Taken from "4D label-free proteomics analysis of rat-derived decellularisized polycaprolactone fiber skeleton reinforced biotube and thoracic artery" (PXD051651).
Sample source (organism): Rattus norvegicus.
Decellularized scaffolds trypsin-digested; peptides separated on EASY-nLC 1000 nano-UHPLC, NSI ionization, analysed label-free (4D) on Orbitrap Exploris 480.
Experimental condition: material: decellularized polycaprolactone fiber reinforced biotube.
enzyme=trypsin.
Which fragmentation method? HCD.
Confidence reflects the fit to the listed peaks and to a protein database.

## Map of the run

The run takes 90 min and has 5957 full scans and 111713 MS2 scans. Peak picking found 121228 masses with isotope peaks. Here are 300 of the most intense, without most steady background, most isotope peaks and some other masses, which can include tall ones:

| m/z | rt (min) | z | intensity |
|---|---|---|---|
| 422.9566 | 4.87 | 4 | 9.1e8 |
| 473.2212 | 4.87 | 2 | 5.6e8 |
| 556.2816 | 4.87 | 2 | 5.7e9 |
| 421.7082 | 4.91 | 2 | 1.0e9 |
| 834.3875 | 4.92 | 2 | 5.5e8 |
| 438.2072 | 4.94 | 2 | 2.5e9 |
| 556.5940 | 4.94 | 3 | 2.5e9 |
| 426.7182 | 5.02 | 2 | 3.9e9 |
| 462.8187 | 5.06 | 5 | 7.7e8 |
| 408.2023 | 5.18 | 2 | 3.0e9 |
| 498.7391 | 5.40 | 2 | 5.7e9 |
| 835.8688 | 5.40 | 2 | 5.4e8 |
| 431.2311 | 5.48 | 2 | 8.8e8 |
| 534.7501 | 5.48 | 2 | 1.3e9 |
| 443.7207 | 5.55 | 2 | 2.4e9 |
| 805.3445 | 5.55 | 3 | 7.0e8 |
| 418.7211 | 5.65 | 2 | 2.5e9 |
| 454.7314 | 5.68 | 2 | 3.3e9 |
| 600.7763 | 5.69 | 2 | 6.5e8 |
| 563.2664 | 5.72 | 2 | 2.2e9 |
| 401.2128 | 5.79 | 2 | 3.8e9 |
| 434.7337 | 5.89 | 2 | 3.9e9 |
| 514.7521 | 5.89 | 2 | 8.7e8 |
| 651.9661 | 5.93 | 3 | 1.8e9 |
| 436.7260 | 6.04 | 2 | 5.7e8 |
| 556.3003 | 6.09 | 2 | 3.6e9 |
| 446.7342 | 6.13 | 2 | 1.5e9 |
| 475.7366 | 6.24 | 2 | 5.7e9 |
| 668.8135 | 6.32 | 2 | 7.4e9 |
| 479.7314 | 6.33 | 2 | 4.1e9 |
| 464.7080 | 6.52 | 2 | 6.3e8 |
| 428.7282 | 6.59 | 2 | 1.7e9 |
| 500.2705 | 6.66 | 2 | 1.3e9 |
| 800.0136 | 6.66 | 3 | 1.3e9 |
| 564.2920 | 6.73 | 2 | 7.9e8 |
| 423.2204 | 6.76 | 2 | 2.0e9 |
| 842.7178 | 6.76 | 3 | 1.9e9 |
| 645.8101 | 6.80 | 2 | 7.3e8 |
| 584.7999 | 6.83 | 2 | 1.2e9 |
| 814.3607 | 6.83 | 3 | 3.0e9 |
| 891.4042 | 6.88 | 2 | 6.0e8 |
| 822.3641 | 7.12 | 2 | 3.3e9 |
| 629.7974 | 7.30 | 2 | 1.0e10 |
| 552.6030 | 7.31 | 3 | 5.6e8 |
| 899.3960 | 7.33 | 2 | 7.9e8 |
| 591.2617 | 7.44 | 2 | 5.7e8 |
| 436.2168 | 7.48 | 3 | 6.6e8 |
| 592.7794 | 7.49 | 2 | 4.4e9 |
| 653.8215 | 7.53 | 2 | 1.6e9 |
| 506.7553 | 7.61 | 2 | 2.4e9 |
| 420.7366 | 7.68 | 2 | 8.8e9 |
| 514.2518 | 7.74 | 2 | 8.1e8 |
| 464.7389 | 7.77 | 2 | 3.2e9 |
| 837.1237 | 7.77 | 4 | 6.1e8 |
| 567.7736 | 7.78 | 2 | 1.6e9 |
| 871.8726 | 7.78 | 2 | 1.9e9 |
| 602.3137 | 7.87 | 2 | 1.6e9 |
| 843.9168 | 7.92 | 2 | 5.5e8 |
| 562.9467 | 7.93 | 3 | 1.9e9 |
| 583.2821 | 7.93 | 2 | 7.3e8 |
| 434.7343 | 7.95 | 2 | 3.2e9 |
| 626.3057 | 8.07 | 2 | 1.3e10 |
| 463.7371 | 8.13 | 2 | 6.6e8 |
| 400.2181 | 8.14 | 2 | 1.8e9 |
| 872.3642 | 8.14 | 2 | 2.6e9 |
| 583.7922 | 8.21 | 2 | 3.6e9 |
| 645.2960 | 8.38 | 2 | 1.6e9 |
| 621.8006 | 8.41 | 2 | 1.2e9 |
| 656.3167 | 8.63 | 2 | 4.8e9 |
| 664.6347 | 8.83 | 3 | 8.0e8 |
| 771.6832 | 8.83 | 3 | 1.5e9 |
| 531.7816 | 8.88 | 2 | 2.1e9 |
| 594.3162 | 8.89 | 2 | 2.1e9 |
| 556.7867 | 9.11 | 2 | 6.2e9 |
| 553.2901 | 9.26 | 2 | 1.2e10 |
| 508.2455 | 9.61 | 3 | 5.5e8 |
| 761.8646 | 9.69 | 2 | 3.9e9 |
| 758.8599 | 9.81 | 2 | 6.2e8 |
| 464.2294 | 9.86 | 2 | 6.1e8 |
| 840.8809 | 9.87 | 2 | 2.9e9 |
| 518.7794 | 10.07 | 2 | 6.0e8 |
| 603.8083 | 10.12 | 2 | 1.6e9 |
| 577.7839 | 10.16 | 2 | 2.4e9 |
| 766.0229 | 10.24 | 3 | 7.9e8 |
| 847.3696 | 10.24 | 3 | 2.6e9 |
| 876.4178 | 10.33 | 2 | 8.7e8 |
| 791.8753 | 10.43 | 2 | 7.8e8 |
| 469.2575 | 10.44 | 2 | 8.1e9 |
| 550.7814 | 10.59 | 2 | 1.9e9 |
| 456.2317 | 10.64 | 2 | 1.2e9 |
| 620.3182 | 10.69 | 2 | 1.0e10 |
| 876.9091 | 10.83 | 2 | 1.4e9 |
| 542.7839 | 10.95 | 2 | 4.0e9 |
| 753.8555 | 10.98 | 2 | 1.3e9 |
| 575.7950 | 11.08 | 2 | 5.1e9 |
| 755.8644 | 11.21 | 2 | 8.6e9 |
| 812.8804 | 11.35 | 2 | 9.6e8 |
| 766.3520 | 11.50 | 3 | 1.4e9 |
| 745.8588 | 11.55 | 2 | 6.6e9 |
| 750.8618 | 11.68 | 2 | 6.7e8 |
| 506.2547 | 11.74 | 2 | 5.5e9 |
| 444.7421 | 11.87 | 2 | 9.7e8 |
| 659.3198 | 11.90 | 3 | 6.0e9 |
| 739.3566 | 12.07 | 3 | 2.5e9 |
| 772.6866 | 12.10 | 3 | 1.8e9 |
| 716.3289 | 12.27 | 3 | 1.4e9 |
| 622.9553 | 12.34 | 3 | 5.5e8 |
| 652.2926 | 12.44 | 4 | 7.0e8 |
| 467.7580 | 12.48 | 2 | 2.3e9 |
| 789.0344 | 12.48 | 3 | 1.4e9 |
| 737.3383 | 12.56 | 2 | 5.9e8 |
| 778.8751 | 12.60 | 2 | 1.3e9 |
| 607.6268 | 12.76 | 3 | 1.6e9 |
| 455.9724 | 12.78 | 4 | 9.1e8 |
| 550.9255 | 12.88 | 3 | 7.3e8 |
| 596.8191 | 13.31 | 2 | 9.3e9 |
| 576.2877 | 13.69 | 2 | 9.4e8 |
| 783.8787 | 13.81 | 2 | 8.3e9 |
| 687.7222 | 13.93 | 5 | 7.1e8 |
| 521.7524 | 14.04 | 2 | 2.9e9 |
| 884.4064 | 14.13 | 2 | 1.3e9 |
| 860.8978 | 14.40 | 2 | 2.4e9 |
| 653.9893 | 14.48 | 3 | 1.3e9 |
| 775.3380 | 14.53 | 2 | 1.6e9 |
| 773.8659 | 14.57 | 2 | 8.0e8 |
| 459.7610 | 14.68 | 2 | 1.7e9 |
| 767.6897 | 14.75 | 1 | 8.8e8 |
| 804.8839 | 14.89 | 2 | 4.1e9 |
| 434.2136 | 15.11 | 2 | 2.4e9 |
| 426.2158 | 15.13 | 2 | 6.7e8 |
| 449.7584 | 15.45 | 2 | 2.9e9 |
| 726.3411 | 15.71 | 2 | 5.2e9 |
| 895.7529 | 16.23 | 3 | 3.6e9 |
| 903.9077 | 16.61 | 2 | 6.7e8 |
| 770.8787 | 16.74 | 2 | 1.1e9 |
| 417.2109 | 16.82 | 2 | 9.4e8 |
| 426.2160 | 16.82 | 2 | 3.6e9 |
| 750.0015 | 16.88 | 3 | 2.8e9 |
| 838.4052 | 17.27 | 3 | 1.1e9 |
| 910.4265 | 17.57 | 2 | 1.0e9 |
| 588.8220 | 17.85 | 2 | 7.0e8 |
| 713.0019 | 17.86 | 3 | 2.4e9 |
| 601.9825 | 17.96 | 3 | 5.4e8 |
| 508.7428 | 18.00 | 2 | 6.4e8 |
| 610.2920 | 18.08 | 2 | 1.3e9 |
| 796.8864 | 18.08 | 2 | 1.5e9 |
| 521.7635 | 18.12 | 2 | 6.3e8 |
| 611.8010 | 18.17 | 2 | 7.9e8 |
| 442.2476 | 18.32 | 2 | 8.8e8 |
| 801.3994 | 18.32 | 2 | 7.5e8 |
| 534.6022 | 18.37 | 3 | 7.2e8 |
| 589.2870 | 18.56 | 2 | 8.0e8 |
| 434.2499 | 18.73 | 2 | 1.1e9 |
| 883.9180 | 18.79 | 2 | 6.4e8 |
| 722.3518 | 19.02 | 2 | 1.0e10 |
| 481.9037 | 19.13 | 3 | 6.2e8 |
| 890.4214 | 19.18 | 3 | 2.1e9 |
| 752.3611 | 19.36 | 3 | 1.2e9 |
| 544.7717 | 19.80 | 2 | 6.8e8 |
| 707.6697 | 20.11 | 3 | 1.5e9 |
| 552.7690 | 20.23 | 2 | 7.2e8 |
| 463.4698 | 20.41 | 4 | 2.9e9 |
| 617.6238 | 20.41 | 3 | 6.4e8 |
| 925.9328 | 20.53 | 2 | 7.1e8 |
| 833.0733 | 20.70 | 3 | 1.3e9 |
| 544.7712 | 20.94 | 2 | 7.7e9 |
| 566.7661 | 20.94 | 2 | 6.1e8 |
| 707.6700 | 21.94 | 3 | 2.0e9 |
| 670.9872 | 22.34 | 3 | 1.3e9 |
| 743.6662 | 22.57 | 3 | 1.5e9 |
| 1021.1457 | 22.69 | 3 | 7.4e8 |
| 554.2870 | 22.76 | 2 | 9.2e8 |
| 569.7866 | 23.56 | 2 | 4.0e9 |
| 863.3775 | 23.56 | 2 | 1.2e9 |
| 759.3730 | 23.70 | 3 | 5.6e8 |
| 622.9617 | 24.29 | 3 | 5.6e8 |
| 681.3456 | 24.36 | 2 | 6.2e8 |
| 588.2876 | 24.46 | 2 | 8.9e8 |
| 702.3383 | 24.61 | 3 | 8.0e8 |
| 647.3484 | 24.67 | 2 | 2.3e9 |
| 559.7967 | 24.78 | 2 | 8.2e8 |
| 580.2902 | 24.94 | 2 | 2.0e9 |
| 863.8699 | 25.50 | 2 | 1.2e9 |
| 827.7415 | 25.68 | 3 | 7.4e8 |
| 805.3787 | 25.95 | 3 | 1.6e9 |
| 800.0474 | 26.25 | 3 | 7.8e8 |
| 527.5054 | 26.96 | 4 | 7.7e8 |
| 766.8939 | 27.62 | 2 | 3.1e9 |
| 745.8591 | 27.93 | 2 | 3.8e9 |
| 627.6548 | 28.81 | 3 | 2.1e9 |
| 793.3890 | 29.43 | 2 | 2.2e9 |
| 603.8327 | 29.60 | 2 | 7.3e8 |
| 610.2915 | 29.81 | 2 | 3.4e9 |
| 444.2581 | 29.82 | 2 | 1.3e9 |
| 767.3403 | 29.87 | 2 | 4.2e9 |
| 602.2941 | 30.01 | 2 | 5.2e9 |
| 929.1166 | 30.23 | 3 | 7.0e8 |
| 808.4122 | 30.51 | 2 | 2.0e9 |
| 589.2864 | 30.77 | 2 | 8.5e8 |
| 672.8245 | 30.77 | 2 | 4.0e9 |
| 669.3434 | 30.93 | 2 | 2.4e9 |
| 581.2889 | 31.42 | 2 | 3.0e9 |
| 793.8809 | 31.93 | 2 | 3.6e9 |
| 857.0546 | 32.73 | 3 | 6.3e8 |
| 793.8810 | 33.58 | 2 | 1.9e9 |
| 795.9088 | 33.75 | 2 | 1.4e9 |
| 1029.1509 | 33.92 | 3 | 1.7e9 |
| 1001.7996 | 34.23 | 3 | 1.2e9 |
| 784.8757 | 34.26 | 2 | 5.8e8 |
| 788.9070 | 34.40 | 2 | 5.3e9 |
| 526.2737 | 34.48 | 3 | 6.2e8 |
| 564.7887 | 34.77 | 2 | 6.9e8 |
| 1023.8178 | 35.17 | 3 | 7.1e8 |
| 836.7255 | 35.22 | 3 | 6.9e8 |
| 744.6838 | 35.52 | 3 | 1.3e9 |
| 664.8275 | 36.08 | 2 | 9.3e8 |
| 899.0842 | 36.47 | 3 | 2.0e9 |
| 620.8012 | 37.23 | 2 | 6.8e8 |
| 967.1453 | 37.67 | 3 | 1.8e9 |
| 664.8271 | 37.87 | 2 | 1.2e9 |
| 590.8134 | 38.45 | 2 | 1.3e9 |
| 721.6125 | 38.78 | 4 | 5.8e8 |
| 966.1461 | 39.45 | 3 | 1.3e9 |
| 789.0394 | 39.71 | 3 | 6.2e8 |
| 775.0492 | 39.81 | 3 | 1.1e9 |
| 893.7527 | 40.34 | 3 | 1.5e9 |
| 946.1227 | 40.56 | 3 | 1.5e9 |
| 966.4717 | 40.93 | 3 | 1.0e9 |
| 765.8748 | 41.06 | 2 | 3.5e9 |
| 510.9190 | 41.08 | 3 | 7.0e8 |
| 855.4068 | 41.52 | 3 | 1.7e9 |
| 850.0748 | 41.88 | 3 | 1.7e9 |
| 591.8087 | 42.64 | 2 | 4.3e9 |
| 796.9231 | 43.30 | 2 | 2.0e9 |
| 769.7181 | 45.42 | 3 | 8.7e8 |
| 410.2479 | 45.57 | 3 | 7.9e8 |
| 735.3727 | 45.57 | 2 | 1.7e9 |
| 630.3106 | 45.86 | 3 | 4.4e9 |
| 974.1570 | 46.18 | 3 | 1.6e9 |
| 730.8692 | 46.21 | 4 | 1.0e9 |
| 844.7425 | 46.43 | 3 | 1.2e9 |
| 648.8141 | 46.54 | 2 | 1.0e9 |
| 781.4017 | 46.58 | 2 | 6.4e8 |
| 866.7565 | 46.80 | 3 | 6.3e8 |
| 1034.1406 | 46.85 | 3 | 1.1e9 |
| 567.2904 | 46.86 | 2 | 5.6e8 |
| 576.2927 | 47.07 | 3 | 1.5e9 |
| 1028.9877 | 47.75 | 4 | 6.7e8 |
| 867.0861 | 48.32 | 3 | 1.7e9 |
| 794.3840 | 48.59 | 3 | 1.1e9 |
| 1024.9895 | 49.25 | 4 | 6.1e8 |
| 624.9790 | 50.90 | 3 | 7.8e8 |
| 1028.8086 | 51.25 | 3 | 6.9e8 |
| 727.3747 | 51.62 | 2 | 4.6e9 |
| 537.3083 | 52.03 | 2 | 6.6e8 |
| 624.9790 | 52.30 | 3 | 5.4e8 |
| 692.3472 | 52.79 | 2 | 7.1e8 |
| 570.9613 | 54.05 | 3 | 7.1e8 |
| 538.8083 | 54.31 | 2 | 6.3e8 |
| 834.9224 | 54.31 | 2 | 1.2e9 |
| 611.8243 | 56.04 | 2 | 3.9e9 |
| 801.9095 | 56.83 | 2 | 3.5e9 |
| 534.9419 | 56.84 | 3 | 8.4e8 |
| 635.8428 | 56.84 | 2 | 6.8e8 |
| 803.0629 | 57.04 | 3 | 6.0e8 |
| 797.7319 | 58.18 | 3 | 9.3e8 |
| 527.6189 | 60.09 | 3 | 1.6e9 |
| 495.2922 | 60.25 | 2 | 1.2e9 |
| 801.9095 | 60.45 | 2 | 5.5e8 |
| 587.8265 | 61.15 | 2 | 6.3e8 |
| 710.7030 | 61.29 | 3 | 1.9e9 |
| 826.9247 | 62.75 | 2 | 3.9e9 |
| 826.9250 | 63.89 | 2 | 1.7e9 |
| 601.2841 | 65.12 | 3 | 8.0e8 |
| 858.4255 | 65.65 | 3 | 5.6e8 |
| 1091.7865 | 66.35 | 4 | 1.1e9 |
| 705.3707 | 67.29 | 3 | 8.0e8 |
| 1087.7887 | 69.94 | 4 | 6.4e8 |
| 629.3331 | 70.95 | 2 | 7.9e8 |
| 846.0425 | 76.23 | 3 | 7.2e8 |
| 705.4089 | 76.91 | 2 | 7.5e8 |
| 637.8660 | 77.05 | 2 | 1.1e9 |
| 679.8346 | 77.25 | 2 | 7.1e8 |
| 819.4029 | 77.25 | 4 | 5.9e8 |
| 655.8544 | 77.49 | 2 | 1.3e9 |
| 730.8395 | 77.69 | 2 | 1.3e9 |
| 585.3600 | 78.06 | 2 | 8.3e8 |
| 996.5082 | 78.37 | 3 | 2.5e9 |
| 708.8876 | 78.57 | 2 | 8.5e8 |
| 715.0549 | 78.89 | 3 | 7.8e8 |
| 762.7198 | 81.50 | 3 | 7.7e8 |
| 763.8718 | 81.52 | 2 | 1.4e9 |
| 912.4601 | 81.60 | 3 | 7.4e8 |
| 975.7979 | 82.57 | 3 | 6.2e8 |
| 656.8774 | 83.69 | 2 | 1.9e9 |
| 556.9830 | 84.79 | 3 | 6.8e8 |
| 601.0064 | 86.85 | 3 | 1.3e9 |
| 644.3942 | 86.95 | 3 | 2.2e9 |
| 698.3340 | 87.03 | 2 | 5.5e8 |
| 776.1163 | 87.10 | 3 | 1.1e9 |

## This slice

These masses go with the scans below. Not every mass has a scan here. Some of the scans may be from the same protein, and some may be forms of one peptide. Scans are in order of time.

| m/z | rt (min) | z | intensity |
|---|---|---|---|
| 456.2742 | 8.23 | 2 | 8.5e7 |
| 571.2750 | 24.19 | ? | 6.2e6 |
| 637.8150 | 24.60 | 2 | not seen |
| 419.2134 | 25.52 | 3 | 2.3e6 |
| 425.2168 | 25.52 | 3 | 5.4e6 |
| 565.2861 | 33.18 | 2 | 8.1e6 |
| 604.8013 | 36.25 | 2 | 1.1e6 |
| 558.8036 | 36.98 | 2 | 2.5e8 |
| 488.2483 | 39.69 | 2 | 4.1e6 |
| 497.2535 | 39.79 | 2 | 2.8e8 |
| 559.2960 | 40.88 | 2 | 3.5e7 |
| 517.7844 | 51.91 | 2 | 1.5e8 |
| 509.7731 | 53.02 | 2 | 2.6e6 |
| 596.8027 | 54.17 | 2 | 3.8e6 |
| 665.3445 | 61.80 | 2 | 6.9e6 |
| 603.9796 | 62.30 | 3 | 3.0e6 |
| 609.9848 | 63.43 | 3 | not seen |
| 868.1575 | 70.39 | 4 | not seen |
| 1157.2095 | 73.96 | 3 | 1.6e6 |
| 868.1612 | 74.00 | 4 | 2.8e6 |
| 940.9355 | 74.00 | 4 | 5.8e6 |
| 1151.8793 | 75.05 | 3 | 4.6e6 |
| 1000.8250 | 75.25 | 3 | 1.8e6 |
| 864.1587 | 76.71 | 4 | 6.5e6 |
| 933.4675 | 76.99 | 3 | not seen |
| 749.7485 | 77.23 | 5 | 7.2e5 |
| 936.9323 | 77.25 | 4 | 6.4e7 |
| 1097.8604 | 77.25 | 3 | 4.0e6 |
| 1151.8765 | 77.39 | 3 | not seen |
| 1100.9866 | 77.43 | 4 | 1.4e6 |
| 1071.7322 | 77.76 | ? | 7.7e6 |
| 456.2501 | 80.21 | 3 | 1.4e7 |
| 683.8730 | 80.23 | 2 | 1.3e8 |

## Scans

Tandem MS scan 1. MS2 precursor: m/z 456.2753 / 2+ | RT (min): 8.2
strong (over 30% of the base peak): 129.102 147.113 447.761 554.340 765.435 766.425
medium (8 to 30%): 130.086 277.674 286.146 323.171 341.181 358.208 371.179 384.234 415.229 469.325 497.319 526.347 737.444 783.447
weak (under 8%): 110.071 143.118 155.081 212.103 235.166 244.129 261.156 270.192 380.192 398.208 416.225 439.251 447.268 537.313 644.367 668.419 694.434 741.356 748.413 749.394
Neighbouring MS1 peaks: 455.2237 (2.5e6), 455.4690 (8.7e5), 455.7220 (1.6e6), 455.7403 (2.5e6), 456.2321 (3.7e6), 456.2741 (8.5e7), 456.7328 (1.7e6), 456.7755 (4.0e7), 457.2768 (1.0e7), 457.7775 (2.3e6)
Match: RLNIGPNK
Estimated confidence: 0.99
Annotated peaks: 129.102 (y1-18), 130.086 (y1-17), 147.113 (y1), 155.081 (internal GP), 212.103 (internal PN), 244.129 (y2-17), 261.156 (y2), 270.192 (b2), 277.674 (b5^2), 341.181 (y3-17), 358.208 (y3), 384.234 (b3), 415.229 (y4), 447.268 (p-18^2), 447.761 (p-17^2), 469.325 (a4), 497.319 (b4), 526.347 (a5), 537.313 (b5-17), 554.340 (b5), 737.444 (a7), 748.413 (b7-17), 765.435 (b7)

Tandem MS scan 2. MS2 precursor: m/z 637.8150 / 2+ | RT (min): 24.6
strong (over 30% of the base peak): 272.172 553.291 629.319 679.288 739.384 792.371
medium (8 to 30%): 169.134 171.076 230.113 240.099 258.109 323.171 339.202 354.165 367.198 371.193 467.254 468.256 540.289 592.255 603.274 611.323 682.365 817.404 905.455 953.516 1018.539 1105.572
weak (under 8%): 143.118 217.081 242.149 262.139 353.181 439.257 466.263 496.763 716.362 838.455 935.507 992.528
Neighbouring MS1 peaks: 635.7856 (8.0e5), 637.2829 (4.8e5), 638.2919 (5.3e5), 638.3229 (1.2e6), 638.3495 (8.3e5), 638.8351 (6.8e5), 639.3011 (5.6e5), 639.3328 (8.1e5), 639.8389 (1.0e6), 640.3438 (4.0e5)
Match: TDLQTITN(+0.98)DPR
Estimated confidence: 0.95
Annotated peaks: 217.081 (b2), 272.172 (y2), 603.274 (y5), 716.362 (y6), 817.404 (y7)

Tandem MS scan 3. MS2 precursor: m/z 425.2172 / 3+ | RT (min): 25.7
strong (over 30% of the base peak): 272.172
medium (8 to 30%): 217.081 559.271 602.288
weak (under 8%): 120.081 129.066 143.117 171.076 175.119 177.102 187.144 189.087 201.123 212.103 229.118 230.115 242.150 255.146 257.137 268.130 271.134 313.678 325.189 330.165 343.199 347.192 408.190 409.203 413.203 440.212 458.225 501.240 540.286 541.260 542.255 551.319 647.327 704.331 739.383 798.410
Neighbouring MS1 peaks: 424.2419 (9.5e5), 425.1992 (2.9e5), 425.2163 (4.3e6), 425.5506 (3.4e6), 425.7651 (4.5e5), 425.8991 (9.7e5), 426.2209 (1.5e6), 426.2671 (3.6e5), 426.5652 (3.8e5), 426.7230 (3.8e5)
Compared with scan 2, this peptide measures about 0.99 Da lighter. The peaks in common include scan 2's b2 and y2. Moved by the same mass: that scan's y5 to 602.288.
Match: TDLQTITNDPR
Estimated confidence: 0.99
Annotated peaks: 175.119 (y1), 189.087 (a2), 201.123 (internal DL-28), 212.103 (internal QT-18), 217.081 (b2), 229.118 (internal DL), 230.115 (internal QT), 242.150 (internal LQ), 255.146 (y2-17), 272.172 (y2), 325.189 (internal LQT-18), 330.165 (b3), 343.199 (internal LQT), 440.212 (b4-18), 458.225 (b4), 501.240 (y4), 541.260 (b5-18), 559.271 (b5), 602.288 (y5), 798.410 (y7-18)

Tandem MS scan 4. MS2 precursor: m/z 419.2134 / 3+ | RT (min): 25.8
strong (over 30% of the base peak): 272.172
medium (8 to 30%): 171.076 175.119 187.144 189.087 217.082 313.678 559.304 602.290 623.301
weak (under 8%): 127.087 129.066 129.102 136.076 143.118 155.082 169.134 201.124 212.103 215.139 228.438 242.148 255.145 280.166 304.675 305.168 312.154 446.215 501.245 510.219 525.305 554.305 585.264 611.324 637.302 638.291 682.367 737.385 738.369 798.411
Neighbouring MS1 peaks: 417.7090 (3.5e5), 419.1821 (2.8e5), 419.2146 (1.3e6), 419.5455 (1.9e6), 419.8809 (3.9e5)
Against scan 3, the neutral mass is about 18.01 Da lighter. The peaks in common include scan 3's b2, y1, y2, y4 and y5.
Match: TDLQT(-18.01)ITNDPR
Estimated confidence: 0.85
Annotated peaks: 175.119 (y1), 187.144 (internal IT-28), 189.087 (a2), 212.103 (internal QT(-18.01)), 215.139 (internal IT), 217.082 (b2), 242.148 (internal LQ), 255.145 (y2-17), 272.172 (y2), 312.154 (b3-18), 501.245 (y4), 585.264 (y5-17), 602.290 (y5), 737.385 (b7-18), 738.369 (b7-17), 798.411 (y7)

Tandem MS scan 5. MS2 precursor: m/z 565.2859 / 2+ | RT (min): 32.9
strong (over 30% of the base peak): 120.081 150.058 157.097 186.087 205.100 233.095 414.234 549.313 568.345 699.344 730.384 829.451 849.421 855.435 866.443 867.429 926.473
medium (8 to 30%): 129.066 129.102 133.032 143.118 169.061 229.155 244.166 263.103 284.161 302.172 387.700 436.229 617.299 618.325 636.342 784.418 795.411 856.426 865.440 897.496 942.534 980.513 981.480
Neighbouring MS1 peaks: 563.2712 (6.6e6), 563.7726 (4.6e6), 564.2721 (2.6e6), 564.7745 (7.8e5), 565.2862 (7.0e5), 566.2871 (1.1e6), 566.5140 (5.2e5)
Match: HAQVISSSGIM
Estimated confidence: 0.99
Annotated peaks: 150.058 (y1), 436.229 (b4), 549.313 (b5), 636.342 (b6), 849.421 (b9-18), 867.429 (b9), 980.513 (b10)

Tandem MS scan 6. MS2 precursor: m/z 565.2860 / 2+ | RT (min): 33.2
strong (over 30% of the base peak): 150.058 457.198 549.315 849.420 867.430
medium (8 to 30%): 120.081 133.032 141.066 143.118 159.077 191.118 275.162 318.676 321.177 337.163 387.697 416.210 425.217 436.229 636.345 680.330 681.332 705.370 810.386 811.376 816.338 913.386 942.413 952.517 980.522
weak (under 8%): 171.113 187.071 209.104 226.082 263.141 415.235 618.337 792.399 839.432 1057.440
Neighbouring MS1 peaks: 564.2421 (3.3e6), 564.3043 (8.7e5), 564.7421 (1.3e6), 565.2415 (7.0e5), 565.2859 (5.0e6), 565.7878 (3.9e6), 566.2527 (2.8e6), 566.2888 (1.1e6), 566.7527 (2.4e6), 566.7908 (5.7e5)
Same precursor as scan 5 and at about the same time. Shared peaks include that scan's b4, b5, b6, b9, b10 and y1.
Match: HAQVISSSGIM
Estimated confidence: 0.99
Annotated peaks: 143.118 (internal GI-28), 150.058 (y1), 171.113 (internal GI), 209.104 (b2), 263.141 (y2), 275.162 (b5^2), 318.676 (b6^2), 337.163 (b3), 425.217 (b9-18^2), 436.229 (b4), 549.315 (b5), 618.337 (b6-18), 636.345 (b6), 705.370 (b7-18), 792.399 (b8-18), 839.432 (a9), 849.420 (b9-18), 867.430 (b9), 952.517 (a10), 980.522 (b10)

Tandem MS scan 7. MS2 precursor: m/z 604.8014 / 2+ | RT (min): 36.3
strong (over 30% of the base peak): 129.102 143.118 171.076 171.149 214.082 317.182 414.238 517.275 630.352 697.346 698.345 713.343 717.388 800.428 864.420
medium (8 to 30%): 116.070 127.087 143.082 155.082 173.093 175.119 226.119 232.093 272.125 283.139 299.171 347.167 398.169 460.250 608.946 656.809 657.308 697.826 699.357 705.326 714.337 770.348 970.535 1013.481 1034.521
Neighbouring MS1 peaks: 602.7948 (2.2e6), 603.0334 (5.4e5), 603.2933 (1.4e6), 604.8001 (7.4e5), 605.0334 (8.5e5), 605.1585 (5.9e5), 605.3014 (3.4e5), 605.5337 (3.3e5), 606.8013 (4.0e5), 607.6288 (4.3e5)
Match: SSGIM(+15.99)SLGIGDR
Estimated confidence: 0.99
Annotated peaks: 175.119 (y1), 214.082 (b3-18), 232.093 (b3), 347.167 (y3), 460.250 (y4), 517.275 (y5), 630.352 (y6), 717.388 (y7), 800.428 (y8-64), 864.420 (y8), 970.535 (y10-64), 1034.521 (y10)

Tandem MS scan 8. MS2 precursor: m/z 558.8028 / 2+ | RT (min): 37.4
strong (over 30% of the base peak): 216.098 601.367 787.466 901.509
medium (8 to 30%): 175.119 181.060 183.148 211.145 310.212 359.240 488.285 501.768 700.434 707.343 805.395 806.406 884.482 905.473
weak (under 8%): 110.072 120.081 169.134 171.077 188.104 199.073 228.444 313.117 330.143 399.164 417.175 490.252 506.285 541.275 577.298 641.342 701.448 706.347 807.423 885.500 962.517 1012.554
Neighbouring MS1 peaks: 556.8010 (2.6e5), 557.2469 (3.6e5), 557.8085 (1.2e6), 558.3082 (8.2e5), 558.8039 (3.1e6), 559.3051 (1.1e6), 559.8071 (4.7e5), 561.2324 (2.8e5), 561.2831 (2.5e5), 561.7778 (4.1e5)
Match: SQNSVLEAIR
Estimated confidence: 0.99
Annotated peaks: 175.119 (y1), 188.104 (a2), 199.073 (b2-17), 216.098 (b2), 313.117 (b3-17), 330.143 (b3), 359.240 (y3), 399.164 (b4-18), 417.175 (b4), 488.285 (y4), 506.285 (y9-18^2), 601.367 (y5), 700.434 (y6), 787.466 (y7), 884.482 (y8-17), 901.509 (y8)

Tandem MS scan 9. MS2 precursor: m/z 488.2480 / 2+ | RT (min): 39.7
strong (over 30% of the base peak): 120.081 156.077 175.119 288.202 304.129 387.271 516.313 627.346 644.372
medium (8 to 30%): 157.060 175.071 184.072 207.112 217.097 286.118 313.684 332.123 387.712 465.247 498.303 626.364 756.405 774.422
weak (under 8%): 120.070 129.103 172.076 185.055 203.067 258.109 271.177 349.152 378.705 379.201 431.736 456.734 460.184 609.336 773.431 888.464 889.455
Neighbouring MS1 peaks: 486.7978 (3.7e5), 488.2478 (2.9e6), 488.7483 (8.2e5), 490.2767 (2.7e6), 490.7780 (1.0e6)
Match: DSFQE(-18.01)VLR
Estimated confidence: 0.10
Not ruled out: DS(-18.01)FQEVLR (prob. 0.10); D(-18.01)SFQEVLR (prob. 0.05)
The peaks do not settle the modification site.
Annotated peaks (top candidate): 120.081 (imm F), 175.071 (a2), 175.119 (y1), 185.055 (b2-18), 203.067 (b2), 271.177 (y2-17), 288.202 (y2), 313.684 (y5^2), 332.123 (b3-18), 378.705 (y6-17^2), 387.271 (y3), 460.184 (b4-18), 498.303 (y4), 609.336 (y5-17), 626.364 (y5), 756.405 (y6-17), 773.431 (y6)

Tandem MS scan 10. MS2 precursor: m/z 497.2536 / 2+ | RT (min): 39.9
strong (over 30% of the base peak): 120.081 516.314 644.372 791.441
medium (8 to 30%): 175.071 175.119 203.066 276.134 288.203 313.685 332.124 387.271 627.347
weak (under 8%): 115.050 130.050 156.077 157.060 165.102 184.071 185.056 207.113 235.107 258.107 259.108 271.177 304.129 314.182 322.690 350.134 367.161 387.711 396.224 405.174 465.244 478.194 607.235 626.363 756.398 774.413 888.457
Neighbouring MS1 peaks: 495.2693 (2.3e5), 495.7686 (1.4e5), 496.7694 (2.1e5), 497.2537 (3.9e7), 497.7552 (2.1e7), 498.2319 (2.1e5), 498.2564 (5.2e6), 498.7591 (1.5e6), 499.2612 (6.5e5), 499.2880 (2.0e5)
Match: DSFQEVLR
Estimated confidence: 0.99
Annotated peaks: 120.081 (imm F), 175.071 (a2), 175.119 (y1), 185.056 (b2-18), 203.066 (b2), 207.113 (internal SF-28), 235.107 (internal SF), 258.107 (internal QE), 271.177 (y2-17), 276.134 (internal FQ), 288.203 (y2), 313.685 (y5-18^2), 322.690 (y5^2), 332.124 (b3-18), 350.134 (b3), 387.271 (y3), 387.711 (y6-17^2), 396.224 (y6^2), 405.174 (internal FQE), 478.194 (b4), 516.314 (y4), 607.235 (b5), 626.363 (y5-18), 627.347 (y5-17), 644.372 (y5), 774.413 (y6-17), 791.441 (y6)

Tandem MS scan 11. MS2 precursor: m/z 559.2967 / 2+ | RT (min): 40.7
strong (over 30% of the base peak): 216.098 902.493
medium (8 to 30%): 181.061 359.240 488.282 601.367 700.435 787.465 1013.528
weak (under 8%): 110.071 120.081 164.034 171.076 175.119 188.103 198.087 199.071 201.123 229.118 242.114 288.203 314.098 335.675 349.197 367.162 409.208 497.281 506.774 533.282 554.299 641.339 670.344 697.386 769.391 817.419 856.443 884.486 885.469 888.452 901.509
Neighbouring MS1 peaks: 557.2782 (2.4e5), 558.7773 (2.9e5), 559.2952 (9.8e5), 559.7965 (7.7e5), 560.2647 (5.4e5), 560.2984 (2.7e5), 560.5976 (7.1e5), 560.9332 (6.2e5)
Relative to scan 8, this peptide measures about 0.99 Da heavier. Shared peaks include that scan's b2, y1, y3, y4, y5, y6 and y7. Shifted by that mass: scan 8's y8 to 902.493.
Match: SQN(+0.98)SVLEAIR
Estimated confidence: 0.99
Annotated peaks: 175.119 (y1), 188.103 (a2), 198.087 (b2-18), 199.071 (b2-17), 216.098 (b2), 288.203 (y2), 314.098 (b3-17), 359.240 (y3), 488.282 (y4), 506.774 (y9-18^2), 601.367 (y5), 700.435 (y6), 787.465 (y7), 884.486 (y8-18), 885.469 (y8-17), 902.493 (y8), 1013.528 (y9-17)

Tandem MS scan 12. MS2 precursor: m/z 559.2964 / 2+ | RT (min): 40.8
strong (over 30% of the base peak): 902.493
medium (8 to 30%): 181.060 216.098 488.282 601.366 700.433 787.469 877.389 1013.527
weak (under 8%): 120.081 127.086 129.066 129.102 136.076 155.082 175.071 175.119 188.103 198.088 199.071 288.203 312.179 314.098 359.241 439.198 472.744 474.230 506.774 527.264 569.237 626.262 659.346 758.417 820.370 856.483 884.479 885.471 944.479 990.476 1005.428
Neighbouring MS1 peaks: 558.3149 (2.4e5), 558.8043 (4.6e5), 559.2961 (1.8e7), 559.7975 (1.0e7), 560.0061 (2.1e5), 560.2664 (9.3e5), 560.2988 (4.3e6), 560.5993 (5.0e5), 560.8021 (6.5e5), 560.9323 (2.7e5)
Same precursor as scan 11 and at about the same time. The peaks in common include that scan's y1, y2, y3, y4, y5, y6, y7 and y8.
Match: SQN(+0.98)SVLEAIR
Estimated confidence: 0.99
Annotated peaks: 175.119 (y1), 188.103 (a2), 198.088 (b2-18), 199.071 (b2-17), 216.098 (b2), 288.203 (y2), 314.098 (b3-17), 359.241 (y3), 488.282 (y4), 506.774 (y9-18^2), 601.366 (y5), 700.433 (y6), 787.469 (y7), 884.479 (y8-18), 885.471 (y8-17), 902.493 (y8), 1013.527 (y9-17)

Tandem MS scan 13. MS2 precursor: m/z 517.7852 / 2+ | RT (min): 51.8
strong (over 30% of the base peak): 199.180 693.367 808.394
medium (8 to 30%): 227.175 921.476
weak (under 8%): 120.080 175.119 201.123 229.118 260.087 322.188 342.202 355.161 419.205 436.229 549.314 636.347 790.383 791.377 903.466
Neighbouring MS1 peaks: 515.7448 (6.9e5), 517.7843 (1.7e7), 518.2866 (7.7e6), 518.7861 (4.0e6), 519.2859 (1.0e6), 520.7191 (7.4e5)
Match: LLDGSINFR
Estimated confidence: 0.99
Annotated peaks: 120.080 (imm F), 175.119 (y1), 199.180 (a2), 201.123 (internal SI), 227.175 (b2), 229.118 (internal LD), 260.087 (internal DGS), 322.188 (y2), 342.202 (b3), 419.205 (y3-17), 436.229 (y3), 549.314 (y4), 636.347 (y5), 693.367 (y6), 790.383 (y7-18), 808.394 (y7), 903.466 (y8-18), 921.476 (y8)

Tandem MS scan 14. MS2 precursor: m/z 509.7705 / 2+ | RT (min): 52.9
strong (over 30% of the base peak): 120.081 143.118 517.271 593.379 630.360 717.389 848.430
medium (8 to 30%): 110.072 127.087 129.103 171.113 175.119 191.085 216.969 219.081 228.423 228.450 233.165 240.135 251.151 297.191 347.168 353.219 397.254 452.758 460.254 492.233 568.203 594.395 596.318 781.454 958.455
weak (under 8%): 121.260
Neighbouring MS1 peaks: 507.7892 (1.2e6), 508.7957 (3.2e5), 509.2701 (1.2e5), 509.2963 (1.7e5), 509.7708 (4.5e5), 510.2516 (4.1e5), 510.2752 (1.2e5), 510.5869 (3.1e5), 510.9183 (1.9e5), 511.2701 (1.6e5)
Relative to scan 7, the neutral mass is about 190.06 Da lighter. The peaks in common include scan 7's y1, y3, y4, y5, y6 and y7.
Match: GIMSLGIGDR
Estimated confidence: 0.99
Annotated peaks: 143.118 (a2), 171.113 (b2), 175.119 (y1), 191.085 (internal MS-28), 219.081 (internal MS), 347.168 (y3), 460.254 (y4), 517.271 (y5), 630.360 (y6), 717.389 (y7), 848.430 (y8)

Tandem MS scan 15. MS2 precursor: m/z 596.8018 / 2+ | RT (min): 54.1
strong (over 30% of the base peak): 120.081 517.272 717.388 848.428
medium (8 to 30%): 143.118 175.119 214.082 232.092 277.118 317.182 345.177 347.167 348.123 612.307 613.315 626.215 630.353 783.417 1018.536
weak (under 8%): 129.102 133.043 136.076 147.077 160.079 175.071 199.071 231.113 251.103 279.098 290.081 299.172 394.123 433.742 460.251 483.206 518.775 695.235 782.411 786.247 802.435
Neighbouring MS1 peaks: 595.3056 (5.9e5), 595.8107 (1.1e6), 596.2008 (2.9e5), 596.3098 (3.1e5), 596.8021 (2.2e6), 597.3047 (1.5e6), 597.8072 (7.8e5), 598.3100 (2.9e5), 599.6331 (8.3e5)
Relative to scan 7, the neutral mass is about 16.00 Da lighter. Shared peaks include that scan's b3, y1, y3, y4, y5, y6 and y7. Shifted by that mass: that scan's y8 to 848.428, y10 to 1018.536.
Match: SSGIMSLGIGDR
Estimated confidence: 0.99
Annotated peaks: 147.077 (a2), 175.071 (b2), 175.119 (y1), 214.082 (b3-18), 232.092 (b3), 317.182 (a4), 345.177 (b4), 347.167 (y3), 460.251 (y4), 517.272 (y5), 630.353 (y6), 717.388 (y7), 848.428 (y8), 1018.536 (y10)

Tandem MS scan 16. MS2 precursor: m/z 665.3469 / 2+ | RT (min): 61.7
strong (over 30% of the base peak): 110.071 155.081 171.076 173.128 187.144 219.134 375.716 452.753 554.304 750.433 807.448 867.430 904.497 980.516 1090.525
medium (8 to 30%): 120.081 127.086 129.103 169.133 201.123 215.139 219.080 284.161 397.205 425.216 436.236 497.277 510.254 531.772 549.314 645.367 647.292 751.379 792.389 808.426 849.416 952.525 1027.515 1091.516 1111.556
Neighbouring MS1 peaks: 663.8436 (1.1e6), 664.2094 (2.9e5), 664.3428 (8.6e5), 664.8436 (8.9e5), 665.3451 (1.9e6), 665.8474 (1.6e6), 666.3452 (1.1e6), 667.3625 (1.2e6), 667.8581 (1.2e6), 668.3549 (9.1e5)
Against scan 6, this peptide measures about 200.12 Da heavier. Recurring here: scan 6's b5, b9 and b10.
Match: HAQVISSSGIMSL
Estimated confidence: 0.90
Annotated peaks: 110.071 (imm H), 201.123 (y2-18), 219.134 (y2), 425.216 (b9-18^2), 549.314 (b5), 849.416 (b9-18), 867.430 (b9), 952.525 (a10), 980.516 (b10), 1111.556 (b11)

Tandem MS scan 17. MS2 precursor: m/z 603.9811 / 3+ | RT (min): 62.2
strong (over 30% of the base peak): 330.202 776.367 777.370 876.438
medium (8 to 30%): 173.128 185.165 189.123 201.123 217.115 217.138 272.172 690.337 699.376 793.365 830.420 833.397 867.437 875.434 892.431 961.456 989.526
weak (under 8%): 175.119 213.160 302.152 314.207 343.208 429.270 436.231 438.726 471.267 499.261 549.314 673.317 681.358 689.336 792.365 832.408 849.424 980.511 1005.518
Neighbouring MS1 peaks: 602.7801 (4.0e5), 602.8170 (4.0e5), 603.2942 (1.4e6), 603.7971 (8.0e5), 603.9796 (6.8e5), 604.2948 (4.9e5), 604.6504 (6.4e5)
Match: HAQVISSSGIMSLGIGD(-18.01)R
Estimated confidence: 0.35
Annotated peaks: 175.119 (y1), 436.231 (b4), 499.261 (y5), 549.314 (b5), 699.376 (y7), 830.420 (y8), 849.424 (b9-18), 867.437 (b9), 980.511 (b10)

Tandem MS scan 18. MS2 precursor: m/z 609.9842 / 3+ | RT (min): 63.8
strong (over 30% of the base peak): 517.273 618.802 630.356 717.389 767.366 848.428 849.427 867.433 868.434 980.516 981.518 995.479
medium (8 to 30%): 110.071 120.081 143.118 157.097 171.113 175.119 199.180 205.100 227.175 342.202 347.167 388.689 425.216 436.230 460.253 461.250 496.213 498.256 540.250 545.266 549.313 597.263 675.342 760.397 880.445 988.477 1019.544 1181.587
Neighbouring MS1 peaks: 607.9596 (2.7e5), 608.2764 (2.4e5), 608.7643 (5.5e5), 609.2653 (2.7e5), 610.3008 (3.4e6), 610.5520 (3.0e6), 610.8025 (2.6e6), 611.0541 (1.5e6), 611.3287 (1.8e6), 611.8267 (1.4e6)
Against scan 16, the neutral mass is about 498.25 Da heavier. Recurring here: scan 16's b5, b9 and b10. Moved by the same mass: that scan's y2 to 717.389 (y7 here).
Match: HAQVISSSGIMSLGIGDR
Estimated confidence: 0.99
Annotated peaks: 110.071 (imm H), 143.118 (internal GI-28), 171.113 (internal GI), 175.119 (y1), 347.167 (y3), 425.216 (b9-18^2), 436.230 (b4), 460.253 (y4), 517.273 (y5), 549.313 (b5), 630.356 (y6), 717.389 (y7), 848.428 (y8), 849.427 (b9-18), 867.433 (b9), 868.434 (b9 iso1), 980.516 (b10)

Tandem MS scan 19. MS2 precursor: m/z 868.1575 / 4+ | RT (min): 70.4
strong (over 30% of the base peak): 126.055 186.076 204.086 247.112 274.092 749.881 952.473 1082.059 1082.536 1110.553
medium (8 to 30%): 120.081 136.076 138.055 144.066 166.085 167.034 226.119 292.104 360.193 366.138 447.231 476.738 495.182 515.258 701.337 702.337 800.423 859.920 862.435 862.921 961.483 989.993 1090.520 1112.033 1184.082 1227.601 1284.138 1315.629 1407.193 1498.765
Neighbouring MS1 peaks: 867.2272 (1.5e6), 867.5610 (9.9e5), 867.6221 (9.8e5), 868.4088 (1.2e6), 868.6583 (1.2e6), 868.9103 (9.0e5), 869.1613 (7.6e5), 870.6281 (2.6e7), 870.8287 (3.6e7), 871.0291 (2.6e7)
Match: VM(+15.99)LSFGPSGPTPQPPEVEFPSSRPEK, carrying O-linked sugar of composition HexNAc1Hex1NeuAc1 (+656.228 Da) at an undetermined site
Estimated confidence: 0.90
Annotated peaks: 120.081 (imm F), 138.055 (HexNAc fragment oxonium), 144.066 (HexNAc fragment oxonium), 186.076 (HexNAc-H2O oxonium), 204.086 (HexNAc oxonium), 226.119 (internal PQ), 247.112 (b2), 274.092 (NeuAc-H2O oxonium), 292.104 (NeuAc oxonium), 360.193 (b3), 366.138 (HexHexNAc oxonium), 447.231 (b4), 749.881 (y13^2), 800.423 (y7), 862.435 (y15^2), 952.473 (y17-18^2), 961.483 (y17^2), 989.993 (y18^2), 1090.520 (b11), 1110.553 (y21^2), 1184.082 (y22^2), 1227.601 (y23^2), 1284.138 (y24^2), 1315.629 (b13), 1407.193 (Y0^2), 1498.765 (y13)

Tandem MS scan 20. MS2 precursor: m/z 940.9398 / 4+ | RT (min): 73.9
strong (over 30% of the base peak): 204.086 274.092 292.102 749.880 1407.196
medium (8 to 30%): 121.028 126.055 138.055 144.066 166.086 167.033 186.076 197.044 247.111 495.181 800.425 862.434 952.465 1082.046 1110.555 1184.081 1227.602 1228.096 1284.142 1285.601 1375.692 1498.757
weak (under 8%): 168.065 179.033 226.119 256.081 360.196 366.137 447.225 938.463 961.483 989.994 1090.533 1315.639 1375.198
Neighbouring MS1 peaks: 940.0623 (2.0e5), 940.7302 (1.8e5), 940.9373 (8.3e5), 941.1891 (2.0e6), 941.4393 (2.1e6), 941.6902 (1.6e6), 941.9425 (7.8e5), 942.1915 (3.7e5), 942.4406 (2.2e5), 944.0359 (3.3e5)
Match: VM(+15.99)LSFGPSGPTPQPPEVEFPSSRPEK with O-linked sugar of composition HexNAc1Hex1NeuAc2 (+947.323 Da) (unlocalised)
Estimated confidence: 0.90
Annotated peaks: 138.055 (HexNAc fragment oxonium), 144.066 (HexNAc fragment oxonium), 168.065 (HexNAc-2H2O oxonium), 186.076 (HexNAc-H2O oxonium), 204.086 (HexNAc oxonium), 226.119 (internal PQ), 247.111 (b2), 274.092 (NeuAc-H2O oxonium), 292.102 (NeuAc oxonium), 360.196 (b3), 366.137 (HexHexNAc oxonium), 447.225 (b4), 749.880 (y13^2), 800.425 (y7), 862.434 (y15^2), 938.463 (Y0^3), 961.483 (y17^2), 989.994 (y18^2), 1082.046 (y20^2), 1090.533 (b11), 1110.555 (y21^2), 1184.081 (y22^2), 1227.602 (y23^2), 1228.096 (y23^2 iso1), 1284.142 (y24^2), 1315.639 (b13), 1407.196 (Y0^2), 1498.757 (y13)

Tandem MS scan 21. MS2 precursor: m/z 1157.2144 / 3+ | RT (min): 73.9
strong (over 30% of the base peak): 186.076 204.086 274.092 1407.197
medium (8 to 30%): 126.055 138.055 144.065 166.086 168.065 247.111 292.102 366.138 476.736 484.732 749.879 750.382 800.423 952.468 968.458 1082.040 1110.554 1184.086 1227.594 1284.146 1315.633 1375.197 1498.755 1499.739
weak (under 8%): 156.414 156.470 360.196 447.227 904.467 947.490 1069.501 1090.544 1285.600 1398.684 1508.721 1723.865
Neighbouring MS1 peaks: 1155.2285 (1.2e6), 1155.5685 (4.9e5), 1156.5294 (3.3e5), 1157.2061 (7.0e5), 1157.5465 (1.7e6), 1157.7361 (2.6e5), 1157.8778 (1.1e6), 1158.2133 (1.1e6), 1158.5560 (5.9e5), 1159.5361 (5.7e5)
Match: unknown

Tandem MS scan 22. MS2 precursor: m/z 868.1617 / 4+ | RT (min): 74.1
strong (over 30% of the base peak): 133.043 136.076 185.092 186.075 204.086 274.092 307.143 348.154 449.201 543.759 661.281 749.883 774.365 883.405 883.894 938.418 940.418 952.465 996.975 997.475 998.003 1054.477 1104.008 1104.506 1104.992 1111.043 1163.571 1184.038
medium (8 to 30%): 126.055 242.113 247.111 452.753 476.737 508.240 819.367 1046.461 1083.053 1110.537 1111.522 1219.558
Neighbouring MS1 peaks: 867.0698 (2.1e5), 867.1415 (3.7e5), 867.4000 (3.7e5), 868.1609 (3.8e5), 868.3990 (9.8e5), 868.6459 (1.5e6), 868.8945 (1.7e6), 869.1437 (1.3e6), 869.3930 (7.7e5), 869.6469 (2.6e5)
Match: no confident match

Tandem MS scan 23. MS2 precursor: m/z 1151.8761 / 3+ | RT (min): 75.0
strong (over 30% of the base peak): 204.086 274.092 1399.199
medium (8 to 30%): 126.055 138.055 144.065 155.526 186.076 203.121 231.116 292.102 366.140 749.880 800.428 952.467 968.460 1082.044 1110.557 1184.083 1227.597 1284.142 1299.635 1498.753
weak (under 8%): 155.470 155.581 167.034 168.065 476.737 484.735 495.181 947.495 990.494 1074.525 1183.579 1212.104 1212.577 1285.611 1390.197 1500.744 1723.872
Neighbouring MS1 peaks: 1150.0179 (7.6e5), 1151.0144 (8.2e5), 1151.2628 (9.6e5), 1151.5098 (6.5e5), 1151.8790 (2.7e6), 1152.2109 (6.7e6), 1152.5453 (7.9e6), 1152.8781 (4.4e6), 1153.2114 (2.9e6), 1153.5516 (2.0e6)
Match: no reliable match

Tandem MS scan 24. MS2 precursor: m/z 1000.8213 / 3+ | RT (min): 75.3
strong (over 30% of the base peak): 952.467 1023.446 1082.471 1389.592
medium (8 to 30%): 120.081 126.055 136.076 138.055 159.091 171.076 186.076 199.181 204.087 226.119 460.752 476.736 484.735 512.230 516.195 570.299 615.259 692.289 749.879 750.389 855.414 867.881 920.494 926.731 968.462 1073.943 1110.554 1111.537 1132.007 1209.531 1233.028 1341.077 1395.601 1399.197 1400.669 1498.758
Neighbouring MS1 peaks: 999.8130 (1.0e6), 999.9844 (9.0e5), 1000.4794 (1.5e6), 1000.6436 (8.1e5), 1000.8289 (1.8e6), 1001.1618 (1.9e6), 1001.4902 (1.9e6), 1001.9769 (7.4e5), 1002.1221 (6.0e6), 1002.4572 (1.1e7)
Match: none found

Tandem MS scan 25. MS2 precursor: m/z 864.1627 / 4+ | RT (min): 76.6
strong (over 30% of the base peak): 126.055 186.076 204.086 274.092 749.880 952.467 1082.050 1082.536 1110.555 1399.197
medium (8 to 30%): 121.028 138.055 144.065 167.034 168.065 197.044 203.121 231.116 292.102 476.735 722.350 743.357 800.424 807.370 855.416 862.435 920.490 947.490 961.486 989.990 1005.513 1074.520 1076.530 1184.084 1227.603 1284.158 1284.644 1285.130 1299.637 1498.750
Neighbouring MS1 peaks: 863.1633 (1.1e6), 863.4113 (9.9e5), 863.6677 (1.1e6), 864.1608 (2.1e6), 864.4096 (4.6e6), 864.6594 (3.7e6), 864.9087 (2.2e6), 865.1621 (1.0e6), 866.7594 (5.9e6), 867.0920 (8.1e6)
Match: VMLSFGPSGPTPQPPEVEFPSSRPEK + O-linked sugar of composition HexNAc1Hex1NeuAc1 (+656.228 Da) (site open)
Estimated confidence: 0.90
Annotated peaks: 138.055 (HexNAc fragment oxonium), 144.065 (HexNAc fragment oxonium), 168.065 (HexNAc-2H2O oxonium), 186.076 (HexNAc-H2O oxonium), 203.121 (a2), 204.086 (HexNAc oxonium), 231.116 (b2), 274.092 (NeuAc-H2O oxonium), 292.102 (NeuAc oxonium), 749.880 (y13^2), 800.424 (y7), 862.435 (y15^2), 947.490 (y8), 952.467 (y17-18^2), 961.486 (y17^2), 989.990 (y18^2), 1074.520 (b11), 1076.530 (y9), 1082.050 (y20^2), 1110.555 (y21^2), 1184.084 (y22^2), 1227.603 (y23^2), 1284.158 (y24^2), 1299.637 (b13), 1399.197 (Y0^2), 1498.750 (y13)

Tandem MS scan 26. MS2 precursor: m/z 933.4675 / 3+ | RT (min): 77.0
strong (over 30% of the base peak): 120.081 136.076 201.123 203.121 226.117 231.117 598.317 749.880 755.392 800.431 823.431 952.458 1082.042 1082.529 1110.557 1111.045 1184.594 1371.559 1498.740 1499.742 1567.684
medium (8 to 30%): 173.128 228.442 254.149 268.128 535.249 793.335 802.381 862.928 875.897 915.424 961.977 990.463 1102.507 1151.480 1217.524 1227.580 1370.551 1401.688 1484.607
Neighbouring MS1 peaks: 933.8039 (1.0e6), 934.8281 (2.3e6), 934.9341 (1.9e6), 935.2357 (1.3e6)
Match: VMLSFGPSGPTPQ(+0.98)PPEVEFPSSRPEK
Estimated confidence: 0.80
Not ruled out: VMLSFGPSGPTPQPPEVEFPSSRPEK picked at isotope +1 (prob. 0.10)
A deamidated peptide is hard to tell from a heavier isotope of the unmodified one.
Annotated peaks (top candidate): 120.081 (imm F), 173.128 (internal LS-28), 201.123 (internal LS), 203.121 (a2), 231.117 (b2), 749.880 (y13^2), 800.431 (y7), 862.928 (y15^2), 961.977 (y17^2), 1082.529 (y20^2), 1111.045 (y21^2), 1184.594 (y22^2), 1401.688 (y12), 1498.740 (y13), 1499.742 (y13 iso1)

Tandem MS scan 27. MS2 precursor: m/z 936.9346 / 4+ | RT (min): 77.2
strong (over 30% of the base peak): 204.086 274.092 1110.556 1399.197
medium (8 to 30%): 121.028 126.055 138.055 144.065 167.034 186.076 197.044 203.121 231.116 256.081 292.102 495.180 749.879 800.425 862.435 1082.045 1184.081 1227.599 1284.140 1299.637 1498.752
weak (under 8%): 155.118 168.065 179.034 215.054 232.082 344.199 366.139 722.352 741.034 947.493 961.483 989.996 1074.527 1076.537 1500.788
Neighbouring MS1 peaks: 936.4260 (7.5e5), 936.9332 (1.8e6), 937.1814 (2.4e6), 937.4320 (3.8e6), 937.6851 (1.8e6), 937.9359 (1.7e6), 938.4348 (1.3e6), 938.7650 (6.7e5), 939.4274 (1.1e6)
Match: VMLSFGPSGPTPQPPEVEFPSSRPEK and O-linked sugar of composition HexNAc1Hex1NeuAc2 (+947.323 Da), position not fixed by the fragments
Estimated confidence: 0.90
Annotated peaks: 138.055 (HexNAc fragment oxonium), 144.065 (HexNAc fragment oxonium), 168.065 (HexNAc-2H2O oxonium), 186.076 (HexNAc-H2O oxonium), 203.121 (a2), 204.086 (HexNAc oxonium), 231.116 (b2), 274.092 (NeuAc-H2O oxonium), 292.102 (NeuAc oxonium), 344.199 (b3), 366.139 (HexHexNAc oxonium), 749.879 (y13^2), 800.425 (y7), 862.435 (y15^2), 947.493 (y8), 961.483 (y17^2), 989.996 (y18^2), 1074.527 (b11), 1076.537 (y9), 1082.045 (y20^2), 1110.556 (y21^2), 1184.081 (y22^2), 1227.599 (y23^2), 1284.140 (y24^2), 1299.637 (b13), 1399.197 (Y0^2), 1498.752 (y13)

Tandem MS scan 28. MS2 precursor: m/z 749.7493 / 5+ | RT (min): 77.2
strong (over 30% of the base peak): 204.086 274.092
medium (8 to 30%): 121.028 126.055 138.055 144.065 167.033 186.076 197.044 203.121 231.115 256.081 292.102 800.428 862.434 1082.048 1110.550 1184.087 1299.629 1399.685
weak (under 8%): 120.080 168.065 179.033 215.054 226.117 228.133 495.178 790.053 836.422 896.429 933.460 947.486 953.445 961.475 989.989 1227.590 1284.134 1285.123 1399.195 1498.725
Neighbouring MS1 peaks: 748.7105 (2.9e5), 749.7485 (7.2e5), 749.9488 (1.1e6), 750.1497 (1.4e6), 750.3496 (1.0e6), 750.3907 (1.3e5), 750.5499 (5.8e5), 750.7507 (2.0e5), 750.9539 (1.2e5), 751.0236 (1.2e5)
Match: VMLSFGPSGPTPQPPEVEFPSSRPEK with O-linked sugar of composition HexNAc1Hex1NeuAc2 (+947.323 Da) (unlocalised)
Estimated confidence: 0.90
Annotated peaks: 120.080 (imm F), 138.055 (HexNAc fragment oxonium), 144.065 (HexNAc fragment oxonium), 168.065 (HexNAc-2H2O oxonium), 186.076 (HexNAc-H2O oxonium), 203.121 (a2), 204.086 (HexNAc oxonium), 226.117 (internal PQ), 231.115 (b2), 274.092 (NeuAc-H2O oxonium), 292.102 (NeuAc oxonium), 800.428 (y7), 862.434 (y15^2), 947.486 (y8), 961.475 (y17^2), 989.989 (y18^2), 1082.048 (y20^2), 1110.550 (y21^2), 1184.087 (y22^2), 1227.590 (y23^2), 1284.134 (y24^2), 1299.629 (b13), 1399.195 (Y0^2), 1399.685 (Y0^2 iso1), 1498.725 (y13)

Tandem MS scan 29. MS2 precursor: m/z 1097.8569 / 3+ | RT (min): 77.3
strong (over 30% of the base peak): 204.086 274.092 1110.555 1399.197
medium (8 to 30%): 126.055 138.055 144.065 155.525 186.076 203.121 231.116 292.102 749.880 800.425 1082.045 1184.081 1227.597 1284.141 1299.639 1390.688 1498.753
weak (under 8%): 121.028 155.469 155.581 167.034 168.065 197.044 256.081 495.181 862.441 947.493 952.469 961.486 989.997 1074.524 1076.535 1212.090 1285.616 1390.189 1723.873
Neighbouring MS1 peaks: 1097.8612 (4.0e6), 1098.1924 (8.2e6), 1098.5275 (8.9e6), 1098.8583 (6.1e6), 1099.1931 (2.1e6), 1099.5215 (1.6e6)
Match: VMLSFGPSGPTPQPPEVEFPSSRPEK and O-linked sugar of composition HexNAc1NeuAc1 (+494.175 Da), position not fixed by the fragments
Estimated confidence: 0.90
Annotated peaks: 138.055 (HexNAc fragment oxonium), 144.065 (HexNAc fragment oxonium), 168.065 (HexNAc-2H2O oxonium), 186.076 (HexNAc-H2O oxonium), 203.121 (a2), 204.086 (HexNAc oxonium), 231.116 (b2), 274.092 (NeuAc-H2O oxonium), 292.102 (NeuAc oxonium), 749.880 (y13^2), 800.425 (y7), 862.441 (y15^2), 947.493 (y8), 961.486 (y17^2), 989.997 (y18^2), 1074.524 (b11), 1076.535 (y9), 1082.045 (y20^2), 1110.555 (y21^2), 1184.081 (y22^2), 1227.597 (y23^2), 1284.141 (y24^2), 1299.639 (b13), 1399.197 (Y0^2), 1498.753 (y13), 1723.873 (y15)

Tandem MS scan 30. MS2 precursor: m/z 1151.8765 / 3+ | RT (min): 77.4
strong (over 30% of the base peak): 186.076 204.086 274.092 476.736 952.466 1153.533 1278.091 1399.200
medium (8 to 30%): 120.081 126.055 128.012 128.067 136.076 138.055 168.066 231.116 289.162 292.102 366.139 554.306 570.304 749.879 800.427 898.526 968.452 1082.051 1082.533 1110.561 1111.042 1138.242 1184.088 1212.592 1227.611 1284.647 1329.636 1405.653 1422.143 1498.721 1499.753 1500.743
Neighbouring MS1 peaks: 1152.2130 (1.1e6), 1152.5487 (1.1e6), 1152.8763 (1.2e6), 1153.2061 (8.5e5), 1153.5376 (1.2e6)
Match: not identified

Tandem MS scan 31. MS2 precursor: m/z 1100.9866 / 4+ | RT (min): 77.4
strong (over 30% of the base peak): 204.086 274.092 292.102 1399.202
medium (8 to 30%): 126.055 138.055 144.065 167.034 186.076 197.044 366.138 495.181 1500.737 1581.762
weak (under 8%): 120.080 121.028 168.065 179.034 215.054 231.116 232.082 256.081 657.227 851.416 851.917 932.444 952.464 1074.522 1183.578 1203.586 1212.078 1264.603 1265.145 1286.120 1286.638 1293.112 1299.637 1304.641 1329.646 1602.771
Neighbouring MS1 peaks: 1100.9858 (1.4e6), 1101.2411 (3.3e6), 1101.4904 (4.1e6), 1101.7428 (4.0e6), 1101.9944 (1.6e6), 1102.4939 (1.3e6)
Match: no confident match

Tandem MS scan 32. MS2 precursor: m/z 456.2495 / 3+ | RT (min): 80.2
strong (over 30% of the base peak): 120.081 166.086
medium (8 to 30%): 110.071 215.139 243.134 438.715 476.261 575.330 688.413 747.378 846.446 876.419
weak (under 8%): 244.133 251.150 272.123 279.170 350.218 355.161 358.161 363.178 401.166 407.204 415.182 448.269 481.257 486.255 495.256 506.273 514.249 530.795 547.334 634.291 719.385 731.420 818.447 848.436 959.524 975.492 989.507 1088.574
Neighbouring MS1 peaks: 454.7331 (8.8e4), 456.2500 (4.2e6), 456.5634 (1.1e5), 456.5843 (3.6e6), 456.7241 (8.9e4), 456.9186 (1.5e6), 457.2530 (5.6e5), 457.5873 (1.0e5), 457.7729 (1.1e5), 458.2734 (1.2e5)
Match: IEDGVPQHLVLF
Estimated confidence: 0.99
Annotated peaks: 110.071 (imm H), 120.081 (imm F), 166.086 (y1), 215.139 (a2), 243.134 (b2), 251.150 (internal HL), 272.123 (internal DGV), 279.170 (y2), 350.218 (internal HLV), 358.161 (b3), 363.178 (internal PQH), 401.166 (internal EDGV), 415.182 (b4), 438.715 (b8^2), 476.261 (internal PQHL), 486.255 (b9-18^2), 495.256 (b9^2), 514.249 (b5), 575.330 (internal PQHLV), 688.413 (internal PQHLVL), 876.419 (b8), 989.507 (b9), 1088.574 (b10)

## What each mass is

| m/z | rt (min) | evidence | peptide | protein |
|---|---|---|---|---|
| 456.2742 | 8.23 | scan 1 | RLNIGPNK | Col6a3 |
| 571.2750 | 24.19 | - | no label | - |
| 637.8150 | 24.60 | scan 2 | TDLQTITN(+0.98)DPR | Col6a3 |
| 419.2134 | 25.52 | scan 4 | TDLQT(-18.01)ITNDPR | Col6a3 |
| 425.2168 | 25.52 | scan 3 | TDLQTITNDPR | Col6a3 |
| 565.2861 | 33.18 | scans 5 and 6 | HAQVISSSGIM | Col6a3 |
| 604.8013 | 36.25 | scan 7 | SSGIM(+15.99)SLGIGDR | Col6a3 |
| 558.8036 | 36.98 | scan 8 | SQNSVLEAIR | Col6a3 |
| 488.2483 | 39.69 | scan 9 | DSFQE(-18.01)VLR (only a guess) | Col6a3, if the peptide is right |
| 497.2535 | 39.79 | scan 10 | DSFQEVLR | Col6a3 |
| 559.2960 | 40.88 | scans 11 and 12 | SQN(+0.98)SVLEAIR | Col6a3 |
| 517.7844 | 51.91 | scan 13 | LLDGSINFR | Col6a3 |
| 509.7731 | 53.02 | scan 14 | GIMSLGIGDR | Col6a3 |
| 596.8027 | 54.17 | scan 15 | SSGIMSLGIGDR | Col6a3 |
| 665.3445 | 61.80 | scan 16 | HAQVISSSGIMSL | Col6a3 |
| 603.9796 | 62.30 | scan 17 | HAQVISSSGIMSLGIGD(-18.01)R (only a guess) | Col6a3, if the peptide is right |
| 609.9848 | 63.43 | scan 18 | HAQVISSSGIMSLGIGDR | Col6a3 |
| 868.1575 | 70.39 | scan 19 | VM(+15.99)LSFGPSGPTPQPPEVEFPSSRPEK with O-linked sugar of composition HexNAc1Hex1NeuAc1 (+656.228 Da); the site is not settled | Col6a3 |
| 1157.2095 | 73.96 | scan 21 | no label | - |
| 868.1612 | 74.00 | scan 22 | no label | - |
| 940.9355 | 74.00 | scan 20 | VM(+15.99)LSFGPSGPTPQPPEVEFPSSRPEK plus O-linked sugar of composition HexNAc1Hex1NeuAc2 (+947.323 Da), site not determined | Col6a3 |
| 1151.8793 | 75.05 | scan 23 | no label | - |
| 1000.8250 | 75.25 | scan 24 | no label | - |
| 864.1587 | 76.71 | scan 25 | VMLSFGPSGPTPQPPEVEFPSSRPEK with O-linked sugar of composition HexNAc1Hex1NeuAc1 (+656.228 Da); the site is not settled | Col6a3 |
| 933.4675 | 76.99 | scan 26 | VMLSFGPSGPTPQ(+0.98)PPEVEFPSSRPEK (uncertain) | Col6a3 |
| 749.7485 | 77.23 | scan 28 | VMLSFGPSGPTPQPPEVEFPSSRPEK + O-linked sugar of composition HexNAc1Hex1NeuAc2 (+947.323 Da) (site open) | Col6a3 |
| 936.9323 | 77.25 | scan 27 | VMLSFGPSGPTPQPPEVEFPSSRPEK with O-linked sugar of composition HexNAc1Hex1NeuAc2 (+947.323 Da) (unlocalised) | Col6a3 |
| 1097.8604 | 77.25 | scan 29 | VMLSFGPSGPTPQPPEVEFPSSRPEK + O-linked sugar of composition HexNAc1NeuAc1 (+494.175 Da) (site open) | Col6a3 |
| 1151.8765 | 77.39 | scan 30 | no label | - |
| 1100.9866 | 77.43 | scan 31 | no label | - |
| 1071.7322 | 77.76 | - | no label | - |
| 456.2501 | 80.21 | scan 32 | IEDGVPQHLVLF | Col6a3 |
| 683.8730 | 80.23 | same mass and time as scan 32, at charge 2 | IEDGVPQHLVLF | Col6a3 |

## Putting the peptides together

- Scans 1, 2, 3, 4, 5, 6, 7, 8, 10, 11, 12, 13, 14, 15, 16, 18, 19, 20, 25, 26, 27, 28, 29 and 32: 12 peptides of Collagen alpha-3(VI) chain (Col6a3, A0A8I6AHL9). These scans cover residues 1463-1470, 1493-1502, 1534-1545, 1557-1574, 1579-1589, 1607-1632, 1640-1648 and 1650-1657 of its 3316 residues. Scans 9 and 17 may belong here too.